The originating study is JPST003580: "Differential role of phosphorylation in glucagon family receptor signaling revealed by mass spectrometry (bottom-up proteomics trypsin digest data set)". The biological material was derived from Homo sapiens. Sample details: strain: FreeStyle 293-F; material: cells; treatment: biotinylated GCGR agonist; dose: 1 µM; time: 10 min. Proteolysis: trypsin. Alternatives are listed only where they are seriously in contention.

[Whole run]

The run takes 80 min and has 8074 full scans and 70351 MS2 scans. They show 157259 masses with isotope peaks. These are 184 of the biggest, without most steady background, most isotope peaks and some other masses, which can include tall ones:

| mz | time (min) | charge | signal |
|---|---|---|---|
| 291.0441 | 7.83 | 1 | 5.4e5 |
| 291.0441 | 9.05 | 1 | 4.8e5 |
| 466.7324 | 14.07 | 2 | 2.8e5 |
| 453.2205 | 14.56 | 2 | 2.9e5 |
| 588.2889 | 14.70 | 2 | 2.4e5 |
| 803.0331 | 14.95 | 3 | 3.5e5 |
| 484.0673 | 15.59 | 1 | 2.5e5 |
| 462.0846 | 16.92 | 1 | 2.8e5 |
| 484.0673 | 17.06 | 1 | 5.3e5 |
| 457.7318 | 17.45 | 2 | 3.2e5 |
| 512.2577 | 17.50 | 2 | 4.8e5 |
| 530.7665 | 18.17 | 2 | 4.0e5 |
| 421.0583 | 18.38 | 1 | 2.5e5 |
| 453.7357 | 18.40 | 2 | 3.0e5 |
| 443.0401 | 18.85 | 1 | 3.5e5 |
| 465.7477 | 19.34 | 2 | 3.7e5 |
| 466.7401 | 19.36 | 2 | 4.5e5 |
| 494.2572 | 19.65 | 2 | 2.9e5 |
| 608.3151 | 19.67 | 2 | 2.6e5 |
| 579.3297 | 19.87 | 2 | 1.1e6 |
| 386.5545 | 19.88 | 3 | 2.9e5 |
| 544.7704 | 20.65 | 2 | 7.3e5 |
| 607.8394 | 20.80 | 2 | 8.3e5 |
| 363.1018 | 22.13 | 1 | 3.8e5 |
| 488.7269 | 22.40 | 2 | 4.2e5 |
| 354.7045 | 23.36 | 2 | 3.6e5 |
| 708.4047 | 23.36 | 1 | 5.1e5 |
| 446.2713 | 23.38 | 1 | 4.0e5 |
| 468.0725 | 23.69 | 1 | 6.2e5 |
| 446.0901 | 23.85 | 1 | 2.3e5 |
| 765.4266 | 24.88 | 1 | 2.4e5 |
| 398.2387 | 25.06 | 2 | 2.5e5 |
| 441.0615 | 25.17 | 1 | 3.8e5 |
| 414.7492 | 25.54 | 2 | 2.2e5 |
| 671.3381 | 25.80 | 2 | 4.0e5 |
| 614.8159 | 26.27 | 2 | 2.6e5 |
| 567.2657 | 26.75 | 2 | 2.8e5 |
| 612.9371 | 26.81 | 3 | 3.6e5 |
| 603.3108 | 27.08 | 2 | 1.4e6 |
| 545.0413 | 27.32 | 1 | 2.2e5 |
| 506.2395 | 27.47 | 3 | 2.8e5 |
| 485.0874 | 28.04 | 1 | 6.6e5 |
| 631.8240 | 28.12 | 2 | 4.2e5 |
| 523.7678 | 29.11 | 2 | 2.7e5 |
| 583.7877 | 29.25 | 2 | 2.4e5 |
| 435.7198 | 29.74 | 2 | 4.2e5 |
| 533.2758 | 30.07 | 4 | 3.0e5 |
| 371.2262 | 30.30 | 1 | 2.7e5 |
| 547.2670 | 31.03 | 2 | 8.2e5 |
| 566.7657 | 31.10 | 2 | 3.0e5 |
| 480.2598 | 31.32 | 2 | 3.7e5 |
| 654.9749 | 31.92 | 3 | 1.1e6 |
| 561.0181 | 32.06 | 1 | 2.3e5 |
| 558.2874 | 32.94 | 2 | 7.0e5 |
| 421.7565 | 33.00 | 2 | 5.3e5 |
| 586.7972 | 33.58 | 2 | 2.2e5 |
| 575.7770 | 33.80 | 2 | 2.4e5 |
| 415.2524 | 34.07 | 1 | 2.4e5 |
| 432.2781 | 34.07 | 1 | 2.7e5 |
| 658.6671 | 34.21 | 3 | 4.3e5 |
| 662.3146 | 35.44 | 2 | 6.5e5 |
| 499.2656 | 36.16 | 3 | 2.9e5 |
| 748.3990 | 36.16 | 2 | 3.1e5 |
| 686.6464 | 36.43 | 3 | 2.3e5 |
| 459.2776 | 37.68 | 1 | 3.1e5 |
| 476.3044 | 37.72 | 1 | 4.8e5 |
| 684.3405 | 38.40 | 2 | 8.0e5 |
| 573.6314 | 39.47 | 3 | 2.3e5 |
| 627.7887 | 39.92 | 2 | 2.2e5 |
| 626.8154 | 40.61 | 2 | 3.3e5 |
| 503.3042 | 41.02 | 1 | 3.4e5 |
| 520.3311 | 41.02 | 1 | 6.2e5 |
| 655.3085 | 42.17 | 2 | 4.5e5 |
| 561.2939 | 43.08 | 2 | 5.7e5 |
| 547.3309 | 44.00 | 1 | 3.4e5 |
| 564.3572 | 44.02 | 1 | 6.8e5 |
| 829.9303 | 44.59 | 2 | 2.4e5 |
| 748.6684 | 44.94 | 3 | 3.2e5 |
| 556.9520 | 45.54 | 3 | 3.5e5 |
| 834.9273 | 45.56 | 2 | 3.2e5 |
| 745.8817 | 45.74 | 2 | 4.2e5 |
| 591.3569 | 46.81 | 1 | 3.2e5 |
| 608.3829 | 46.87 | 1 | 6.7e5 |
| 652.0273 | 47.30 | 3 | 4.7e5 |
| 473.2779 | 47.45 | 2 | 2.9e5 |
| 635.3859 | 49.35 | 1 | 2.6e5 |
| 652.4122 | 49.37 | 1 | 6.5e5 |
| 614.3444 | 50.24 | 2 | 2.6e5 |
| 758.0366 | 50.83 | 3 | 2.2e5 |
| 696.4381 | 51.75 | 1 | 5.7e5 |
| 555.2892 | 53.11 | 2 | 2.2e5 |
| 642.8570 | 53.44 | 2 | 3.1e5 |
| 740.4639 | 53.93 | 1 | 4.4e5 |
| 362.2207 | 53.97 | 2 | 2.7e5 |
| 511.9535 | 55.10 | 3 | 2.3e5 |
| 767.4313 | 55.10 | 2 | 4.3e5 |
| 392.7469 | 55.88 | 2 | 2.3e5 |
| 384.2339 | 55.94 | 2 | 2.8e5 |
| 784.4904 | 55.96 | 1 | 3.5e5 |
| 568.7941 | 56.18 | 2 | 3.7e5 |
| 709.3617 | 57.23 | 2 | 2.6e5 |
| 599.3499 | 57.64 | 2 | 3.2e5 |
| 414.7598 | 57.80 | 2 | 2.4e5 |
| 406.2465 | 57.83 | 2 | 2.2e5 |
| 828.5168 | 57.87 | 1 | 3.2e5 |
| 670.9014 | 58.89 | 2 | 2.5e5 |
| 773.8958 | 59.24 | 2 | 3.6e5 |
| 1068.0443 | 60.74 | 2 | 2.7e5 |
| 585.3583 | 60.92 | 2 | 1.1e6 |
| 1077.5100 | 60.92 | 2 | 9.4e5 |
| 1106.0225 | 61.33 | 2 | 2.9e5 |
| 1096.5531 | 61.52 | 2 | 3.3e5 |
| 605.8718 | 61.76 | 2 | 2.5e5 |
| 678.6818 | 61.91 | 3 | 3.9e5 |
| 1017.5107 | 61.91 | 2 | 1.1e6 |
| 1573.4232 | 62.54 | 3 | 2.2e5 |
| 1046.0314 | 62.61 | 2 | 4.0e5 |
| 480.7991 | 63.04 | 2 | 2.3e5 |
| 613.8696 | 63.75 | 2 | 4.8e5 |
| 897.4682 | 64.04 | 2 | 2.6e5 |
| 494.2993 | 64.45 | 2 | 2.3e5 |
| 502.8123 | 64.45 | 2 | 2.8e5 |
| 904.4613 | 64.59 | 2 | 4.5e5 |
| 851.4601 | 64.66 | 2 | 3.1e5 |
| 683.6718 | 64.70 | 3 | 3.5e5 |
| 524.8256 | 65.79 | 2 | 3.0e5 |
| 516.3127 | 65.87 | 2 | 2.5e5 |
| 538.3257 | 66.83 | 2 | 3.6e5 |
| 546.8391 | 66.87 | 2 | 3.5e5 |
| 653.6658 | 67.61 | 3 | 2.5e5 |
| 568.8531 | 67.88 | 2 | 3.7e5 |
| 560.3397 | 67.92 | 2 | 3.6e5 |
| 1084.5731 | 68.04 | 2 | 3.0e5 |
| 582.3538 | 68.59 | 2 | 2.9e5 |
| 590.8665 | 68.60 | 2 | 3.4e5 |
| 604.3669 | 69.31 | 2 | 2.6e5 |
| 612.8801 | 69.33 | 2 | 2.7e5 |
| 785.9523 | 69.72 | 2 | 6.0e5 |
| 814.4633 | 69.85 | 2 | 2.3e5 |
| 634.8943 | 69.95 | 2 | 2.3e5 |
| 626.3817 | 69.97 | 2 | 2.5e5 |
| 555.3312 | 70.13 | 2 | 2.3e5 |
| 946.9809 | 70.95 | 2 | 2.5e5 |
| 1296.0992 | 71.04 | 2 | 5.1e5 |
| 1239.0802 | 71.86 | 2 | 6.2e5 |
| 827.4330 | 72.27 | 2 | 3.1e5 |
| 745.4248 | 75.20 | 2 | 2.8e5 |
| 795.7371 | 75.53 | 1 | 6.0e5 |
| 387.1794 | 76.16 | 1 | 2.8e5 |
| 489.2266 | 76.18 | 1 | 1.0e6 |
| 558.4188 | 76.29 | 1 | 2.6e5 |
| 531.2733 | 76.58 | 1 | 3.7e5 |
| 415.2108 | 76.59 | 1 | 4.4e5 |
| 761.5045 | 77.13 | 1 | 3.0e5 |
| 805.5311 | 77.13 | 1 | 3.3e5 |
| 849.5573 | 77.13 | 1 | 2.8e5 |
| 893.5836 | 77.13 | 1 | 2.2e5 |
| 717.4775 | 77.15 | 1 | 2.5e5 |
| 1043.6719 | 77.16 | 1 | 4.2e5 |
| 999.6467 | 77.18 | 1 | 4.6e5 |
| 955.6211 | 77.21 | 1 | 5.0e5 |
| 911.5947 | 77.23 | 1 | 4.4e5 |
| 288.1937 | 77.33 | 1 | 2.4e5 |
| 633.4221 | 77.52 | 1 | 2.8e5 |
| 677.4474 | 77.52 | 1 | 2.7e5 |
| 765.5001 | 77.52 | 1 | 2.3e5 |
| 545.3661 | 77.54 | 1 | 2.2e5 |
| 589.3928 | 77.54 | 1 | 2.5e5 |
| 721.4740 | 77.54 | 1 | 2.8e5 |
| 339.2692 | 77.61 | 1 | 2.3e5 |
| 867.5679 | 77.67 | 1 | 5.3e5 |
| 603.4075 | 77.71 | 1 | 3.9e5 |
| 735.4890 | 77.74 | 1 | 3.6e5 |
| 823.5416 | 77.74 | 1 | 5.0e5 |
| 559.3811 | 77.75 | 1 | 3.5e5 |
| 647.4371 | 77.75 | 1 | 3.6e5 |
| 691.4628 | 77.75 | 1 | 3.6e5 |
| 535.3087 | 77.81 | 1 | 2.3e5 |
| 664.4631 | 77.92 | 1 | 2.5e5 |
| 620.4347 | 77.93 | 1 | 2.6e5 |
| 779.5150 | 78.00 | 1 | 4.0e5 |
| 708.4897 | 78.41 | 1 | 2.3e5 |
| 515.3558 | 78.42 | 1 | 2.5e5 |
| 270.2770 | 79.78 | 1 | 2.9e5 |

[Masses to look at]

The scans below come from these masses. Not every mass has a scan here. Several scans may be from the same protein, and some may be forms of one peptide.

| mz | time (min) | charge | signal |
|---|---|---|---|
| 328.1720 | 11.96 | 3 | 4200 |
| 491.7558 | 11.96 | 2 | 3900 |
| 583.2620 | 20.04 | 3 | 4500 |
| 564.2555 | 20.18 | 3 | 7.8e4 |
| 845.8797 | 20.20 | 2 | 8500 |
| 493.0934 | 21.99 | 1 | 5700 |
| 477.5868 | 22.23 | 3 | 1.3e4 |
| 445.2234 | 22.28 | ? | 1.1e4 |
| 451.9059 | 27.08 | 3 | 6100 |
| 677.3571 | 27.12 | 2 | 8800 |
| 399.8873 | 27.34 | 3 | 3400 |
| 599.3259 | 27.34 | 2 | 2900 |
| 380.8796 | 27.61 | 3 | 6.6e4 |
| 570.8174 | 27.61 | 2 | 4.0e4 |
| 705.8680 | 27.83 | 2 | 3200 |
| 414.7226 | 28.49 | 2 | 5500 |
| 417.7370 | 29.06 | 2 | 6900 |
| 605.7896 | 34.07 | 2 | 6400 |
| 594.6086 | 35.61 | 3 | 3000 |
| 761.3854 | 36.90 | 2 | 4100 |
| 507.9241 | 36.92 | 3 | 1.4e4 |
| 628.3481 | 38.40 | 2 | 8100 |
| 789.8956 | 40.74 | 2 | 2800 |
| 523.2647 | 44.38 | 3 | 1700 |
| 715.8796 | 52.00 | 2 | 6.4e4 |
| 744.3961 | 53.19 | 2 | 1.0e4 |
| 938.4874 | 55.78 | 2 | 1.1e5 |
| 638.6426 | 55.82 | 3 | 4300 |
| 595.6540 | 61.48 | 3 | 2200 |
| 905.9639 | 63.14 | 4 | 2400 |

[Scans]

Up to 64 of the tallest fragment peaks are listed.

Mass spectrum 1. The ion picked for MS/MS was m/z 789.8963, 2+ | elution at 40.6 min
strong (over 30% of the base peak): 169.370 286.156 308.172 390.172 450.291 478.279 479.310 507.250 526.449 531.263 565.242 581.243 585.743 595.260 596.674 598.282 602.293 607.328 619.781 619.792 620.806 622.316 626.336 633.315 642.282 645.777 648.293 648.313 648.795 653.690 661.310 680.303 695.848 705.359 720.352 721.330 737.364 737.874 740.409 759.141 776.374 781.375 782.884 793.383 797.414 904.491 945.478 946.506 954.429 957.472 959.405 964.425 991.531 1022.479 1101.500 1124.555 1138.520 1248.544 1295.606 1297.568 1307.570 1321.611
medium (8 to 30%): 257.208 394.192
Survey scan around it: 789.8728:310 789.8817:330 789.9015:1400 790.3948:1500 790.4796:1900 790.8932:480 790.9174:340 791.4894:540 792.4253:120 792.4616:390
Top hit: [+57.0215]-IIGHFYASQMAQR
Assignment confidence: 0.35
Also possible: anything else - 0.65
Fragment assignments: y2-17 = 286.156 | int(IGH) = 308.172 | b4 = 478.279 | b5-18 = 607.328 | y10^2 = 619.792 | y5 = 633.315 | y11^2 = 648.293 | y11^2+i = 648.795 | y12-18^2 = 695.848 | y6 = 720.352 | parent-17^2 = 781.375 | y8 = 954.429 | y9 = 1101.500 | y11 = 1295.606

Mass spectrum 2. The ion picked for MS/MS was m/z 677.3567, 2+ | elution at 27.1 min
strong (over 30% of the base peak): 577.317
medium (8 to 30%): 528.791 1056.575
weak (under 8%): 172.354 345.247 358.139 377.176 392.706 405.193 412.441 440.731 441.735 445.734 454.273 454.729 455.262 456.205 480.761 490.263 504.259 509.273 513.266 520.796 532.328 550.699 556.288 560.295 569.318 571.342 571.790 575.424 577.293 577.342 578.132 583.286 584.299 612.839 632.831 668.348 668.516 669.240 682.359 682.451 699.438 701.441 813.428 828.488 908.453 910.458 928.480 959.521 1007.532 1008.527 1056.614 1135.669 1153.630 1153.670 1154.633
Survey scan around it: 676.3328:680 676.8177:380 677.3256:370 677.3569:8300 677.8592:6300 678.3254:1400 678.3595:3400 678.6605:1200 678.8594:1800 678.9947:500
Top hit: EAPPMEKPEVVK
Assignment confidence: 0.99
Fragment assignments: y3 = 345.247 | b4-18 = 377.176 | y9^2 = 528.791 | y5 = 571.342 | y10^2 = 577.317 | int(PPMEK) = 583.286 | y11^2 = 612.839 | parent-18^2 = 668.348 | y6 = 699.438 | y7 = 828.488 | y8 = 959.521 | y9 = 1056.575 | y10 = 1153.630

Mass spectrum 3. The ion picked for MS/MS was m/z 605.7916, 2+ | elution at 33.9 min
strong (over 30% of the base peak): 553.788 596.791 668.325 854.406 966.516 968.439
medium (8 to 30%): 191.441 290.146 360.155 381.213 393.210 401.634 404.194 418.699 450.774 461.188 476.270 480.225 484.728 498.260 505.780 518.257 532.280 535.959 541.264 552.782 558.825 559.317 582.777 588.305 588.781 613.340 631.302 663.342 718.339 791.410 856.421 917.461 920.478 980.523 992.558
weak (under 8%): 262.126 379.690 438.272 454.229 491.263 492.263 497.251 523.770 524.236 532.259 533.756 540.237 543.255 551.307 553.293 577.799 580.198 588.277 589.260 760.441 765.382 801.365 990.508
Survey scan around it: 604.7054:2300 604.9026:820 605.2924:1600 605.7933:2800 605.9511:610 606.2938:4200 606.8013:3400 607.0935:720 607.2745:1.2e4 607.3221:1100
Top hit: ELNWDDYKK
Assignment confidence: 0.99
Fragment assignments: y6-18^2 = 418.699 | y3 = 438.272 | y7^2 = 484.728 | y8-18^2 = 532.259 | y8^2 = 541.264 | b4 = 543.255 | y4 = 553.293 | parent-18^2 = 596.791 | y5 = 668.325 | y6 = 854.406 | y7 = 968.439

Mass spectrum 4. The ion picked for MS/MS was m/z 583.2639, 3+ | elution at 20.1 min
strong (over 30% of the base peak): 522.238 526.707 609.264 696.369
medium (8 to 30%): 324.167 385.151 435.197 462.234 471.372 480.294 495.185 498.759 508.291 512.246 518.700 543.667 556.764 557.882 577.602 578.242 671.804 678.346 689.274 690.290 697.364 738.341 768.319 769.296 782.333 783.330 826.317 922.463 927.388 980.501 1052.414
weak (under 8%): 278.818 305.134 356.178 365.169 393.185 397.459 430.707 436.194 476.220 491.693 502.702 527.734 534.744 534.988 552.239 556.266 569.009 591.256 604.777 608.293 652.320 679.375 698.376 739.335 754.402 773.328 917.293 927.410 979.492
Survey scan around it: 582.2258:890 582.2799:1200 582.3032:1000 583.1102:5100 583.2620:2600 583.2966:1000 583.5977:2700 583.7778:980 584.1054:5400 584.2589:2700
Top hit: unidentified

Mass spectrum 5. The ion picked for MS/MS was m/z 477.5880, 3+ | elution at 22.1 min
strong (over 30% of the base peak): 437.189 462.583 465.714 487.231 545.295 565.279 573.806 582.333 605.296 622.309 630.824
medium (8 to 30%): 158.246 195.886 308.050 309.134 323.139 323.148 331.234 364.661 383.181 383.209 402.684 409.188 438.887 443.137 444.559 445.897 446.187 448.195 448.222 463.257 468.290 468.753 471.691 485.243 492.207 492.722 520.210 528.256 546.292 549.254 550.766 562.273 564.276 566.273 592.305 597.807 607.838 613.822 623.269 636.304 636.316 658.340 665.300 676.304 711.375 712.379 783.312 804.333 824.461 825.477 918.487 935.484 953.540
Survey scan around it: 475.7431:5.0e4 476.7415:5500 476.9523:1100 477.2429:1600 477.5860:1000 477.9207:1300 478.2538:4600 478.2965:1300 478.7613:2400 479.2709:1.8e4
Top hit: no peptide assigned

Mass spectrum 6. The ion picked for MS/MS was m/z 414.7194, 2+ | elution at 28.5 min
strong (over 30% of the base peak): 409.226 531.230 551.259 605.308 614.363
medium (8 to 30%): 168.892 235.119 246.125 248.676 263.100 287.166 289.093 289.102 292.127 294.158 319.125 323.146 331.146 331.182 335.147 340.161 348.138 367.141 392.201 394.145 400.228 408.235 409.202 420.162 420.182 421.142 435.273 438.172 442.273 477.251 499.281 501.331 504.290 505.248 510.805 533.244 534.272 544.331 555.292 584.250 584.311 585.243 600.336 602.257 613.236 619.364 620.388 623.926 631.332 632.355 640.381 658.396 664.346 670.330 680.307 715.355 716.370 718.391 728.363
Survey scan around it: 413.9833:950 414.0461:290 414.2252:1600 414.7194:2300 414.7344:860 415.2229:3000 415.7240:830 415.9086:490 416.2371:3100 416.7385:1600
Top hit: ILAHNNF
Assignment confidence: 0.85
Also possible: anything else - 0.15
Fragment assignments: y2-17 = 263.100 | b4 = 435.273 | y4 = 531.230 | y5-17 = 585.243 | y5 = 602.257 | y6 = 715.355

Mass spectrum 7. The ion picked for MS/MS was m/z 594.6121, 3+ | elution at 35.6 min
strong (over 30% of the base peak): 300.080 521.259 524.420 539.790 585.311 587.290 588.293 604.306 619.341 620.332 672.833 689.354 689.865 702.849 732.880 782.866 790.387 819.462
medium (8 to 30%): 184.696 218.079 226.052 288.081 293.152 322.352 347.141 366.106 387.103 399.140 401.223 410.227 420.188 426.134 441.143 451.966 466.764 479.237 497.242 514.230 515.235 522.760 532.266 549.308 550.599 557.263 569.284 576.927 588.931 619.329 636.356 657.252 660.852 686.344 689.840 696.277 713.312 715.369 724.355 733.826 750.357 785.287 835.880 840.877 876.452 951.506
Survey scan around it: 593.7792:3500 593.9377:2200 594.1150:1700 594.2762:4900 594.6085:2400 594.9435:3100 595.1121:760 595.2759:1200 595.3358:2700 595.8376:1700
Top hit: DSDSGLEQMSIGHHIR
Assignment confidence: 0.99
Fragment assignments: b3-18 = 300.080 | int(QMS) = 347.141 | y7-18^2 = 401.223 | y7^2 = 410.227 | y9^2 = 539.790 | parent-17^3 = 588.931 | y10^2 = 604.306 | y5 = 619.341 | y11^2 = 660.852 | y12^2 = 689.354 | y13-17^2 = 724.355 | y13^2 = 732.880 | y14^2 = 790.387 | y7 = 819.462

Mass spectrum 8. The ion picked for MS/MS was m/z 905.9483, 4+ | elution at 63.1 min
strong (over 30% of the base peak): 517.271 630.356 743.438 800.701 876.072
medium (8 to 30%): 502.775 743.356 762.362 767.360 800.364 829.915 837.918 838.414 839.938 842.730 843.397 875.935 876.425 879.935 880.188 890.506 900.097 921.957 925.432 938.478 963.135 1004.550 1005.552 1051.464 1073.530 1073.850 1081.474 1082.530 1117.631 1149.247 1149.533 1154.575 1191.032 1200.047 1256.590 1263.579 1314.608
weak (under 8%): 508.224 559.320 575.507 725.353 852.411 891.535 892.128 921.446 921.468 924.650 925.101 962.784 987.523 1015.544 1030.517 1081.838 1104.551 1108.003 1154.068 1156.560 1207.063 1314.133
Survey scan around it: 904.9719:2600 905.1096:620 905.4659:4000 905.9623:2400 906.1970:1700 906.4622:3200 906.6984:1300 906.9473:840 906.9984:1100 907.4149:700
Top hit: [+57.0215]-MTIAGTTDTPTDVTHHPIPSEEDINFILNEVR
Assignment confidence: 0.20
Also possible: MTIAGTTDTPTDVTH[+57.0215]HPIPSEEDINFILNEVR - 0.05; anything else - 0.75
Fragment assignments for the first candidate: y8^2 = 502.775 | y4 = 517.271 | y9^2 = 559.320 | y5 = 630.356 | y6 = 743.438 | b15^2 = 800.364 | y14^2 = 837.918 | y7 = 890.506 | y8-17 = 987.523 | y8 = 1004.550 | y8+i = 1005.552 | y9 = 1117.631

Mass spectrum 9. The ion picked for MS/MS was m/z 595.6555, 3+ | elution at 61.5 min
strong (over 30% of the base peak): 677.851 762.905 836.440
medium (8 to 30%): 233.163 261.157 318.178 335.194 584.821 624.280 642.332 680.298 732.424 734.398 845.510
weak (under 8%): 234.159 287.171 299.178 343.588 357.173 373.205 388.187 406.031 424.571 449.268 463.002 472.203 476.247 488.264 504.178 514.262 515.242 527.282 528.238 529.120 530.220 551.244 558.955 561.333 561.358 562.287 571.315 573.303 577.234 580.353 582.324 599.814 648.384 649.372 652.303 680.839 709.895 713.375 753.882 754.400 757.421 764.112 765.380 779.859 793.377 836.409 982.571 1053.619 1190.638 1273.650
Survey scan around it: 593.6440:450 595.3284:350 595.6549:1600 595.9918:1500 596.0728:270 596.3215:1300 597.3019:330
Top hit: IFGIADDAHIGNLLTSK
Assignment confidence: 0.99
Fragment assignments: a2 = 233.163 | b2 = 261.157 | b3 = 318.178 | y3 = 335.194 | b10^2 = 527.282 | y5 = 561.358 | y11^2 = 584.821 | y12^2 = 642.332 | y13^2 = 677.851 | y7 = 732.424 | y14^2 = 734.398 | y15-17^2 = 754.400 | y15^2 = 762.905 | y16^2 = 836.440 | y8 = 845.510 | y9 = 982.571 | y10 = 1053.619

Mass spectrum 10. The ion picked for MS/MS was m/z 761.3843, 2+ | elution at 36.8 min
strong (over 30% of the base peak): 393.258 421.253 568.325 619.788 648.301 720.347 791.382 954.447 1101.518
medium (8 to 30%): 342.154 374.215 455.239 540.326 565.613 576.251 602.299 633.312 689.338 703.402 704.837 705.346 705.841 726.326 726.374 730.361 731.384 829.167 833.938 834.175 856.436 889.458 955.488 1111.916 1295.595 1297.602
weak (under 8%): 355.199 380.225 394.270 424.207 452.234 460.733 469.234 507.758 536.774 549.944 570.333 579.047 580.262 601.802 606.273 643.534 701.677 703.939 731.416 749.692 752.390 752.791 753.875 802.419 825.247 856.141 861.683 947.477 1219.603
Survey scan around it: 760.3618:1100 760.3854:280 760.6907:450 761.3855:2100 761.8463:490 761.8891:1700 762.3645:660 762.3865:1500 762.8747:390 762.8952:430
Top hit: IIGHFYASQMAQR
Assignment confidence: 0.99
Fragment assignments: int(GHF) = 342.154 | y3 = 374.215 | a4 = 393.258 | b4 = 421.253 | int(IGHF) = 455.239 | a5 = 540.326 | b5 = 568.325 | y10^2 = 619.788 | y5 = 633.312 | y11^2 = 648.301 | y12^2 = 704.837 | y6 = 720.347 | b6 = 731.384 | parent-18^2 = 752.390 | y7 = 791.382 | b7 = 802.419 | b8 = 889.458 | y8 = 954.447 | y9 = 1101.518 | b11 = 1219.603 | y11 = 1295.595

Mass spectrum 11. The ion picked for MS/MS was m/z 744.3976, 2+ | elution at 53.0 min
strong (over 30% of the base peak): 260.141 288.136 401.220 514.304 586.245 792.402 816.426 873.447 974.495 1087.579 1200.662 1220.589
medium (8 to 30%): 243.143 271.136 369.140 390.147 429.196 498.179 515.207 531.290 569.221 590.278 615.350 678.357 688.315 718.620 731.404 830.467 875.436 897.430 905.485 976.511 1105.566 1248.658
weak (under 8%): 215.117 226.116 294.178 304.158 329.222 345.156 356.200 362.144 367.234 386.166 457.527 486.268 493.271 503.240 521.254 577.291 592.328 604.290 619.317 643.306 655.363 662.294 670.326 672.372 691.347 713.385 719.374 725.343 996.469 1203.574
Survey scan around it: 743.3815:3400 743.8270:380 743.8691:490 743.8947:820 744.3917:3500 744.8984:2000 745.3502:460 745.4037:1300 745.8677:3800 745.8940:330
Top hit: [+57.0215]-MVIITGPPEAQFK
Assignment confidence: 0.70
Also possible: anything else - 0.30
Fragment assignments: a2 = 260.141 | b2 = 288.136 | y2 = 294.178 | b3 = 401.220 | y4 = 493.271 | b4 = 514.304 | y11-17^2 = 592.328 | b5 = 615.350 | b6 = 672.372 | y6 = 719.374 | y7 = 816.426 | y8 = 873.447 | y9 = 974.495 | y10 = 1087.579 | y11 = 1200.662

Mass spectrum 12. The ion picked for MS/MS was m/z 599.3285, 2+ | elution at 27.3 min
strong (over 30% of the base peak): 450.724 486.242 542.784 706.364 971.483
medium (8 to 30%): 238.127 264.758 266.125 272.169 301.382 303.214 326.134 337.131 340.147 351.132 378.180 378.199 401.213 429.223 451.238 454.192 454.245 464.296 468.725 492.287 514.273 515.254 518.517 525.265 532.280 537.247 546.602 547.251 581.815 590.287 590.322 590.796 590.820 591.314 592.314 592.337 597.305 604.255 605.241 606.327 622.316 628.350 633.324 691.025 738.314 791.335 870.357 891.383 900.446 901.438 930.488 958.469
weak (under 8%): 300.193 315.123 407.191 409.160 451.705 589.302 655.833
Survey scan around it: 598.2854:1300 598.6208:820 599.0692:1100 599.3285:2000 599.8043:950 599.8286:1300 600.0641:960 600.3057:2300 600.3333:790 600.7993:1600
Top hit: ILAH[+57.0215]NNFVGR
Assignment confidence: 0.90
Fragment assignments: int(AH[+57.0215]-28) = 238.127 | int(AH[+57.0215]) = 266.125 | y7^2 = 450.724 | a4 = 464.296 | y8^2 = 486.242 | b4 = 492.287 | y9^2 = 542.784 | b5-17 = 589.302 | parent-18^2 = 590.322 | parent-17^2 = 590.820 | y5 = 592.314 | b5 = 606.327 | y6 = 706.364 | y7 = 900.446 | y8 = 971.483

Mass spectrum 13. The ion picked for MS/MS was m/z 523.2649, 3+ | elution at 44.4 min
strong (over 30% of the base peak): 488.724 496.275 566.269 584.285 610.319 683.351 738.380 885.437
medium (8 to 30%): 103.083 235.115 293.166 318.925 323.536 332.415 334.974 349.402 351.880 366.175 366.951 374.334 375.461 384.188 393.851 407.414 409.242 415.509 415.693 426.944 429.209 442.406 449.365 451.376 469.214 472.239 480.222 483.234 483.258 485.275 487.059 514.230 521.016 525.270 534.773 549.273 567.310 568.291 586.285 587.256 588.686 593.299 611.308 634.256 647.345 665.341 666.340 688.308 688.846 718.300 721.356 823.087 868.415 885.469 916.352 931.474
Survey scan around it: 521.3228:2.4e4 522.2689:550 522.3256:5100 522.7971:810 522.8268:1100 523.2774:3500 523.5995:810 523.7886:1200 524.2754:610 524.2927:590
Top hit: PHFTTVFQNSVYK
Assignment confidence: 0.99
Fragment assignments: b2 = 235.115 | y3 = 409.242 | int(QNSV) = 429.209 | b4 = 483.234 | y4 = 496.275 | y9-17^2 = 534.773 | b5-18 = 566.269 | b5 = 584.285 | y5-17 = 593.299 | y5 = 610.319 | b6-18 = 665.341 | b6 = 683.351 | y6-17 = 721.356 | y6 = 738.380 | y7-17 = 868.415 | y7 = 885.437

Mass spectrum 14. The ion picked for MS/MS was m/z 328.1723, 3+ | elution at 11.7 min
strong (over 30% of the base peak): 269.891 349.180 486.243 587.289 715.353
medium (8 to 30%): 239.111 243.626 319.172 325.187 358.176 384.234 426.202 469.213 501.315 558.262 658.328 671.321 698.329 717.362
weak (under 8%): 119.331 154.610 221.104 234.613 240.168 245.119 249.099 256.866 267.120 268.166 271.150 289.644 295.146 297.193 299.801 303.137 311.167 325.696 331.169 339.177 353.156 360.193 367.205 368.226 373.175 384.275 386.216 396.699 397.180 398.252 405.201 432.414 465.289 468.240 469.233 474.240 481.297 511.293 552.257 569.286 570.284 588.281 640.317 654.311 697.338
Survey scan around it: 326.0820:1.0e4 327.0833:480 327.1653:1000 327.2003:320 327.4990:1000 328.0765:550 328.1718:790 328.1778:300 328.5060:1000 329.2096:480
Top hit: PGIGATHSSR
Assignment confidence: 0.99
Fragment assignments: a3 = 240.168 | y4^2 = 243.626 | b3 = 268.166 | a4 = 297.193 | b4 = 325.187 | y3-18 = 331.169 | y3 = 349.180 | y7^2 = 358.176 | y4-17 = 469.213 | y4 = 486.243 | y5-18 = 569.286 | y5 = 587.289 | y6-18 = 640.317 | y6 = 658.328 | y7-18 = 697.338 | y7-17 = 698.329 | y7 = 715.353

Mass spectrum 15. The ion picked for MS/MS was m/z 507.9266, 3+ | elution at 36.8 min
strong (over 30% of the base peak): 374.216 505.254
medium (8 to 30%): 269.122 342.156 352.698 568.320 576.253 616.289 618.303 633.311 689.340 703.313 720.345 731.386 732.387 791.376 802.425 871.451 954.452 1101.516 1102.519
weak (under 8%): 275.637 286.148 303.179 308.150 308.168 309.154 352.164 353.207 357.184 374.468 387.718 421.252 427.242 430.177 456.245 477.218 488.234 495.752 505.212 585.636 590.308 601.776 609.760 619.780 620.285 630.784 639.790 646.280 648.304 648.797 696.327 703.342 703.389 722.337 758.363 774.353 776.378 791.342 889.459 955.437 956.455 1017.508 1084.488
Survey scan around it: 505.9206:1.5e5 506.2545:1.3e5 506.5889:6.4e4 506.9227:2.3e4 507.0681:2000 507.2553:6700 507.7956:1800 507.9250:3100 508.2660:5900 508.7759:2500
Same neutral mass as scan 10, at another charge and at about the same time. Shared peaks include scan 10's y3, y5, y6, y7, y8, y9, y10^2 and y11^2.
Top hit: IIGHFYASQMAQR
Assignment confidence: 0.99
Fragment assignments: y2-17 = 286.148 | y2 = 303.179 | int(GHF) = 342.156 | y6-17^2 = 352.164 | y3-17 = 357.184 | y3 = 374.216 | b4 = 421.252 | y4-17 = 488.234 | y4 = 505.254 | b5 = 568.320 | b11-17^2 = 601.776 | y5-17 = 616.289 | y10^2 = 619.780 | y10^2+i = 620.285 | y5 = 633.311 | y11-17^2 = 639.790 | y11^2 = 648.304 | y12-17^2 = 696.327 | y6-17 = 703.313 | a6 = 703.389 | y6 = 720.345 | b6 = 731.386 | y7-17 = 774.353 | y7 = 791.376 | b7 = 802.425 | b8-18 = 871.451 | b8 = 889.459 | y8 = 954.452 | b9 = 1017.508 | y9-17 = 1084.488 | y9 = 1101.516 | y9+i = 1102.519

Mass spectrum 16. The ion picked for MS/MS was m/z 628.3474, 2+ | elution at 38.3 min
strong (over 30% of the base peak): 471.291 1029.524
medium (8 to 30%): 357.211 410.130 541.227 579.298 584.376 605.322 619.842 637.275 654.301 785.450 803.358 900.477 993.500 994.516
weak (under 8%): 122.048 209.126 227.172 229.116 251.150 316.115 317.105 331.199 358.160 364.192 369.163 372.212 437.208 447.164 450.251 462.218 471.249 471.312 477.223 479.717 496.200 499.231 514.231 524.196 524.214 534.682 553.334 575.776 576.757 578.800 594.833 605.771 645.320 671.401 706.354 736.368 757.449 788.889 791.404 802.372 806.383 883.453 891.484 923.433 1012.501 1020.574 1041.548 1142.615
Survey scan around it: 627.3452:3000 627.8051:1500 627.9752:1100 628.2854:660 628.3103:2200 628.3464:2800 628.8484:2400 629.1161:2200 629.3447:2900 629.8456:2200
Top hit: ILEDNSIPQVK
Assignment confidence: 0.99
Fragment assignments: b2 = 227.172 | y3-17 = 357.211 | int(LED) = 358.160 | b4 = 471.249 | y4 = 471.291 | y5 = 584.376 | parent-17^2 = 619.842 | b6-18 = 654.301 | y6 = 671.401 | y7 = 785.450 | y8-17 = 883.453 | y8 = 900.477 | b9-17 = 993.500 | y9-17 = 1012.501 | y9 = 1029.524 | y10 = 1142.615

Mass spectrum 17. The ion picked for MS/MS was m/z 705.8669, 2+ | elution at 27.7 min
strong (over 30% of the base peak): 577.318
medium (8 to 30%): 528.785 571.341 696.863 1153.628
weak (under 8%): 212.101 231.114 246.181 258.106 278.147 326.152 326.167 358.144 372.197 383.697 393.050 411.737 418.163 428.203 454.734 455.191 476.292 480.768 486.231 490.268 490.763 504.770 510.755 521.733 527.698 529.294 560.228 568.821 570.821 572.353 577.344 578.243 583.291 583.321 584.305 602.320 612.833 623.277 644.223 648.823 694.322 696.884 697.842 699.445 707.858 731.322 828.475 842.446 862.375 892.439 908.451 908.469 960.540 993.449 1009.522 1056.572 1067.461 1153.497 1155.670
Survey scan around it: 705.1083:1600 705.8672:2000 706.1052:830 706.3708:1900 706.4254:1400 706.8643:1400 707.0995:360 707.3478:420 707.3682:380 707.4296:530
Against scan 2, the neutral mass is about 57.02 Da heavier. Shared peaks include scan 2's y5, y6, y7, y9, y9^2, y10, y10^2 and y11^2.
Top hit: [+57.0215]-EAPPMEKPEVVK
Assignment confidence: 0.85
Also possible: E[+57.0215]APPMEKPEVVK - 0.05
Fragment assignments for the first candidate: y2 = 246.181 | b2 = 258.106 | int(PPM) = 326.152 | int(PME) = 358.144 | int(PPME) = 455.191 | y9^2 = 528.785 | y5 = 571.341 | y10^2 = 577.318 | b10^2 = 583.291 | y11^2 = 612.833 | parent-18^2 = 696.863 | y6 = 699.445 | y7 = 828.475 | y9 = 1056.572 | y10 = 1153.628

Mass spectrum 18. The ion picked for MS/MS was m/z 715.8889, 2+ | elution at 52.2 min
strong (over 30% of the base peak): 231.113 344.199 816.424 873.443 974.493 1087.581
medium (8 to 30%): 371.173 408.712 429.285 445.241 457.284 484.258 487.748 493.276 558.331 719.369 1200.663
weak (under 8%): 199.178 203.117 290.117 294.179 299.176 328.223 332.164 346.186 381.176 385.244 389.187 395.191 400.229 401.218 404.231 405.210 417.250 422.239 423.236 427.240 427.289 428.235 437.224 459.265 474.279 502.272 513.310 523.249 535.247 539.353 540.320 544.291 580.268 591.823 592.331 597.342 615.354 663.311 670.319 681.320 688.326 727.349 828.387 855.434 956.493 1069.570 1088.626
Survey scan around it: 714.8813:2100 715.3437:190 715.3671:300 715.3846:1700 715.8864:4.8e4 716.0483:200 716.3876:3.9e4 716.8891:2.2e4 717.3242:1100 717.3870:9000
Top hit: MVIITGPPEAQFK
Assignment confidence: 0.99
Fragment assignments: b2 = 231.113 | y2 = 294.179 | int(IIT) = 328.223 | b3 = 344.199 | int(GPPE) = 381.176 | int(IITG) = 385.244 | int(PPEA) = 395.191 | y3-18 = 404.231 | y3-17 = 405.210 | y7^2 = 408.712 | y3 = 422.239 | int(VIIT) = 427.289 | a4 = 429.285 | y8^2 = 437.224 | b4 = 457.284 | y9^2 = 487.748 | y4 = 493.276 | int(PPEAQ) = 523.249 | b5-18 = 540.320 | y10^2 = 544.291 | b5 = 558.331 | y11-18^2 = 591.823 | b6-18 = 597.342 | b6 = 615.354 | int(PPEAQF) = 670.319 | y6 = 719.369 | y7 = 816.424 | y8-18 = 855.434 | y8 = 873.443 | y9 = 974.493 | y10-18 = 1069.570 | y10 = 1087.581 | y11 = 1200.663

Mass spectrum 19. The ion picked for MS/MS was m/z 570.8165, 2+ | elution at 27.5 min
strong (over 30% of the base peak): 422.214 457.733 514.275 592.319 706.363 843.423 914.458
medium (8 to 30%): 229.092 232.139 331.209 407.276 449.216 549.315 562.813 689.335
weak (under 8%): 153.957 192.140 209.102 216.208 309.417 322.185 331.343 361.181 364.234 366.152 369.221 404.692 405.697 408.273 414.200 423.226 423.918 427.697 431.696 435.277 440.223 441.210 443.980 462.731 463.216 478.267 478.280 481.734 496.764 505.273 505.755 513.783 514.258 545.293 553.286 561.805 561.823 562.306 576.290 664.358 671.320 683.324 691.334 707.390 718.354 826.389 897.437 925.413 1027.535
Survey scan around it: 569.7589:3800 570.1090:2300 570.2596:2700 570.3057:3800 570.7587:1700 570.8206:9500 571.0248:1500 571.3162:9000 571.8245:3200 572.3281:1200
Relative to scan 12, this peptide measures about 57.02 Da lighter. Shared peaks include scan 12's y5 and y6. Shifted by that mass, divided by the ion's charge: that scan's b5 to 549.315, y7 to 843.423, y7^2 to 422.214, y8 to 914.458, y8^2 to 457.733.
Top hit: ILAHNNFVGR
Assignment confidence: 0.99
Fragment assignments: int(AH) = 209.102 | int(NN) = 229.092 | y2 = 232.139 | int(LAH) = 322.185 | y3 = 331.209 | int(HNN) = 366.152 | a4 = 407.276 | y7^2 = 422.214 | b4 = 435.277 | y8-17^2 = 449.216 | y8^2 = 457.733 | y4 = 478.280 | y9-17^2 = 505.755 | y9^2 = 514.275 | b5 = 549.315 | parent-18^2 = 561.805 | parent-17^2 = 562.306 | y5 = 592.319 | y6-17 = 689.335 | y6 = 706.363 | y7-17 = 826.389 | y7 = 843.423 | y8-17 = 897.437 | y8 = 914.458 | y9 = 1027.535

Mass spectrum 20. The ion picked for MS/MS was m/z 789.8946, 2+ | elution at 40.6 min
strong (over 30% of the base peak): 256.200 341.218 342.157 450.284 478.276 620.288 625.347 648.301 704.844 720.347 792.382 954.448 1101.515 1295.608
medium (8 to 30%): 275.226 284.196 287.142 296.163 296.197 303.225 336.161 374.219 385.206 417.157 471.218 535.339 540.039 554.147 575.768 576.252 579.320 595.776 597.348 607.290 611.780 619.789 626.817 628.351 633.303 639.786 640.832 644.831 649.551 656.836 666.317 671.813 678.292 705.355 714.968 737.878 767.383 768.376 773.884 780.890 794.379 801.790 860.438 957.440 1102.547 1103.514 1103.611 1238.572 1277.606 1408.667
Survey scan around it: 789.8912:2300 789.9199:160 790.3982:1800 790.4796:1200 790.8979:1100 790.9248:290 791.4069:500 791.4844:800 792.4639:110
Relative to scan 15, this peptide measures about 57.02 Da heavier. The peaks in common include that scan's y3, y6, y8, y9, y10^2 and y11^2. Moved by the same mass: scan 15's b4 to 478.276, b5 to 625.347.
Top hit: [+57.0215]-IIGHFYASQMAQR
Assignment confidence: 0.90
Fragment assignments: a2 = 256.200 | b2 = 284.196 | b3 = 341.218 | int(GHF) = 342.157 | y3 = 374.219 | a4 = 450.284 | b4 = 478.276 | a5 = 597.348 | y10^2 = 619.789 | y10^2+i = 620.288 | b5 = 625.347 | y11-17^2 = 639.786 | y11^2 = 648.301 | y12^2 = 704.844 | y6 = 720.347 | parent-18^2 = 780.890 | y8 = 954.448 | y9 = 1101.515 | y10 = 1238.572 | y11 = 1295.608 | y12 = 1408.667

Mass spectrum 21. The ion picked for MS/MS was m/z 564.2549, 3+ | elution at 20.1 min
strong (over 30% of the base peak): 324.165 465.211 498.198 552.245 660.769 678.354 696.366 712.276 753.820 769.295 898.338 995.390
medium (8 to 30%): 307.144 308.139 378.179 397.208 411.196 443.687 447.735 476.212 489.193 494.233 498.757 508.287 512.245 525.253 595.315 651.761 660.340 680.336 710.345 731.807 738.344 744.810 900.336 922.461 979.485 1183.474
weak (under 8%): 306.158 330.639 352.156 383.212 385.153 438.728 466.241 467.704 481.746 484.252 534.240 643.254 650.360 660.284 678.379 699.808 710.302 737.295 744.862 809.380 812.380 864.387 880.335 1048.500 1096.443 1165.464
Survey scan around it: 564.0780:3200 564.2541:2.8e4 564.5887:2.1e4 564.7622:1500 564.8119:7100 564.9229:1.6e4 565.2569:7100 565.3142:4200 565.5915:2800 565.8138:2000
Top hit: AISVHSTPEGC[+57.0215]SSAC[+57.0215]K
Assignment confidence: 0.99
Fragment assignments: int(SVH-18) = 306.158 | y2 = 307.144 | int(SVH) = 324.165 | y3 = 378.179 | y7^2 = 385.153 | int(SVHS) = 411.196 | y4 = 465.211 | y9-18^2 = 489.193 | y9^2 = 498.198 | b5 = 508.287 | y5 = 552.245 | b6 = 595.315 | y12-18^2 = 651.761 | y12^2 = 660.769 | b7-18 = 678.354 | b7 = 696.366 | y13^2 = 710.302 | y6 = 712.276 | y14-18^2 = 744.810 | y14^2 = 753.820 | y7 = 769.295 | y8-18 = 880.335 | y8 = 898.338 | b9 = 922.461 | b10 = 979.485 | y9 = 995.390 | y10 = 1096.443 | y11-18 = 1165.464 | y11 = 1183.474

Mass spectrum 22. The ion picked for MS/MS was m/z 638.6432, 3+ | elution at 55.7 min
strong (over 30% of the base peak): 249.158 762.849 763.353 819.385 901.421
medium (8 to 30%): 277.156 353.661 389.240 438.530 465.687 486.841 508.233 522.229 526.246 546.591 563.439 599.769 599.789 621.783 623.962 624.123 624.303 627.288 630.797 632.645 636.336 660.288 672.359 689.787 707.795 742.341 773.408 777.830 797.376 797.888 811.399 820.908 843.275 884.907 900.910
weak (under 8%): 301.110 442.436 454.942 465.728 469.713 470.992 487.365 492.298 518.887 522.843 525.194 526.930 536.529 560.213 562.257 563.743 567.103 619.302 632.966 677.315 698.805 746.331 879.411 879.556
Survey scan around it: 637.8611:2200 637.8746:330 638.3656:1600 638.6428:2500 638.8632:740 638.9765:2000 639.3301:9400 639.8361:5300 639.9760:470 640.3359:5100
Top hit: LYIGNLNESVTPADLEK with a calcium ion in place of two protons (+37.947 Da) (unlocalised)
Assignment confidence: 0.90
Fragment assignments: a2 = 249.158 | b2 = 277.156 | y3 = 389.240 | y10^2 = 563.743 | parent-18^3 = 632.645 | parent-17^3 = 632.966 | y6 = 672.359 | y12^2 = 677.315 | y14^2 = 762.849 | y14^2+i = 763.353 | y7 = 773.408 | y15^2 = 819.385 | y16^2 = 900.910

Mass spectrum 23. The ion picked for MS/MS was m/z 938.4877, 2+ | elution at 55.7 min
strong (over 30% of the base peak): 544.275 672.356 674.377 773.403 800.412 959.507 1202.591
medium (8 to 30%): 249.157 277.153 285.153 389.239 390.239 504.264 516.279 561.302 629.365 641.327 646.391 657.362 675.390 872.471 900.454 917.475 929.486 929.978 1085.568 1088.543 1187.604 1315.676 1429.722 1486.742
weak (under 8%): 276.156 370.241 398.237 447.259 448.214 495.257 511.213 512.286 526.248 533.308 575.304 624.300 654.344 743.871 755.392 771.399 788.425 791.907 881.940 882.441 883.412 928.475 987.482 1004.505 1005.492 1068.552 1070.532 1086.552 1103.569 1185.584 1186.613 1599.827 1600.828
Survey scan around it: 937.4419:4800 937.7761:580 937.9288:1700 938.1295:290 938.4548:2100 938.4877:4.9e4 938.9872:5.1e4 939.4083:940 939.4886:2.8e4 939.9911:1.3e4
Compared with scan 22, this peptide measures about 37.95 Da lighter. The peaks in common include that scan's b2, y3, y6 and y7. Shifted by that mass, divided by the ion's charge: scan 22's y14^2 to 743.871, y15^2 to 800.412, y16^2 to 881.940.
Top hit: LYIGNLNESVTPADLEK
Assignment confidence: 0.99
Fragment assignments: a2 = 249.157 | y2 = 276.156 | b2 = 277.153 | int(IGN) = 285.153 | y3 = 389.239 | b3 = 390.239 | int(IGNL) = 398.237 | b4 = 447.259 | y4 = 504.264 | int(PADLE) = 526.248 | a5 = 533.308 | b5-17 = 544.275 | b5 = 561.302 | y5 = 575.304 | a6 = 646.391 | y6-18 = 654.344 | b6-17 = 657.362 | y6 = 672.356 | b6 = 674.377 | y14^2 = 743.871 | y7-18 = 755.392 | b7-17 = 771.399 | y7 = 773.403 | b7 = 788.425 | y15-17^2 = 791.907 | y15^2 = 800.412 | y8 = 872.471 | y16^2 = 881.940 | y16^2+i = 882.441 | b8-17 = 900.454 | b8 = 917.475 | parent-18^2 = 929.486 | parent-17^2 = 929.978 | y9 = 959.507 | b9-17 = 987.482 | b9 = 1004.505 | y10-18 = 1070.532 | b10-18 = 1085.568 | b10-17 = 1086.552 | y10 = 1088.543 | b10 = 1103.569 | y11-17 = 1185.584 | b11-18 = 1186.613 | b11-17 = 1187.604 | y11 = 1202.591 | y12 = 1315.676 | y13 = 1429.722 | y14 = 1486.742 | y15 = 1599.827 | b15 = 1600.828

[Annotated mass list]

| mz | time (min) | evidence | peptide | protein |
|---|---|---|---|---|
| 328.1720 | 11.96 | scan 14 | PGIGATHSSR | RPS15 |
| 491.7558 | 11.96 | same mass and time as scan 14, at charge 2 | PGIGATHSSR | RPS15 |
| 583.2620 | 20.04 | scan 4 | unlabelled | - |
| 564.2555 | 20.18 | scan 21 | AISVHSTPEGC[+57.0215]SSAC[+57.0215]K | IGF2BP1 |
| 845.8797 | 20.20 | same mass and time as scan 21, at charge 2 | AISVHSTPEGC[+57.0215]SSAC[+57.0215]K | IGF2BP1 |
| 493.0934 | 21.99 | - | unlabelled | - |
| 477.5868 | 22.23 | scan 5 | unlabelled | - |
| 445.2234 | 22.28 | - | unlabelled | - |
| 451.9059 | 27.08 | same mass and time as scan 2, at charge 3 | EAPPMEKPEVVK | RPS15 |
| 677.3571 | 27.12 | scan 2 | EAPPMEKPEVVK | RPS15 |
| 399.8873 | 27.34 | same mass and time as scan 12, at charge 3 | ILAH[+57.0215]NNFVGR | IGF2BP1 (or a close relative) |
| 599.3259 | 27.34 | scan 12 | ILAH[+57.0215]NNFVGR | IGF2BP1 (or a close relative) |
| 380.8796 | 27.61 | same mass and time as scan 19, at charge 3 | ILAHNNFVGR | IGF2BP1 (or a close relative) |
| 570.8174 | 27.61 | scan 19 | ILAHNNFVGR | IGF2BP1 (or a close relative) |
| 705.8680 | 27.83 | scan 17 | [+57.0215]-EAPPMEKPEVVK (site uncertain) | RPS15 |
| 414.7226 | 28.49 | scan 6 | ILAHNNF | IGF2BP1 (or a close relative) |
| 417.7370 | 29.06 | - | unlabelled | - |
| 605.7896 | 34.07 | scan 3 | ELNWDDYKK | GPD2 |
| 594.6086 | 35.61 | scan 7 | DSDSGLEQMSIGHHIR | MLF2 |
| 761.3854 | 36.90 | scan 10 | IIGHFYASQMAQR | IGF2BP1 |
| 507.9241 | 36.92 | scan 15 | IIGHFYASQMAQR | IGF2BP1 |
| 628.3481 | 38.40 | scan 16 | ILEDNSIPQVK | PDHB |
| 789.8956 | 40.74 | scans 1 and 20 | [+57.0215]-IIGHFYASQMAQR | IGF2BP1 |
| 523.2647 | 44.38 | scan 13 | PHFTTVFQNSVYK | DPY19L1 |
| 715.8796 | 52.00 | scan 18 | MVIITGPPEAQFK | IGF2BP1 (or a close relative) |
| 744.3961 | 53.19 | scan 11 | [+57.0215]-MVIITGPPEAQFK (uncertain) | IGF2BP1 (or a close relative), if the peptide is right |
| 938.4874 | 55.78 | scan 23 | LYIGNLNESVTPADLEK | IGF2BP1 |
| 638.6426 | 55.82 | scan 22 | LYIGNLNESVTPADLEK plus a calcium ion in place of two protons (+37.947 Da), site not determined | IGF2BP1 |
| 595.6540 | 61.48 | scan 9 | IFGIADDAHIGNLLTSK | DPY19L1 |
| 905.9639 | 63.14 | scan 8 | [+57.0215]-MTIAGTTDTPTDVTHHPIPSEEDINFILNEVR (only a guess) | GPD2, if the peptide is right |

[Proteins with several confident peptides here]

- Scans 2, 14 and 17: 2 peptides of Small ribosomal subunit protein uS19 (RPS15, P62841). These scans cover residues 66-77 and 131-140 of its 145 residues.
- Scans 6, 10, 12, 15, 18, 19, 20, 21, 22 and 23: 6 peptides of Insulin-like growth factor 2 mRNA-binding protein 1 (IGF2BP1, Q9NZI8). These scans cover residues 4-20, 243-258, 281-290, 453-465 and 539-551 of its 577 residues. 3 of the peptides could also come from a close relative. Scans 1 and 11 may belong here too.
- Scans 9 and 13: 2 peptides of Protein C-mannosyl-transferase DPY19L1 (DPY19L1, Q2PZI1). These scans cover residues 361-377 and 656-668 of its 675 residues.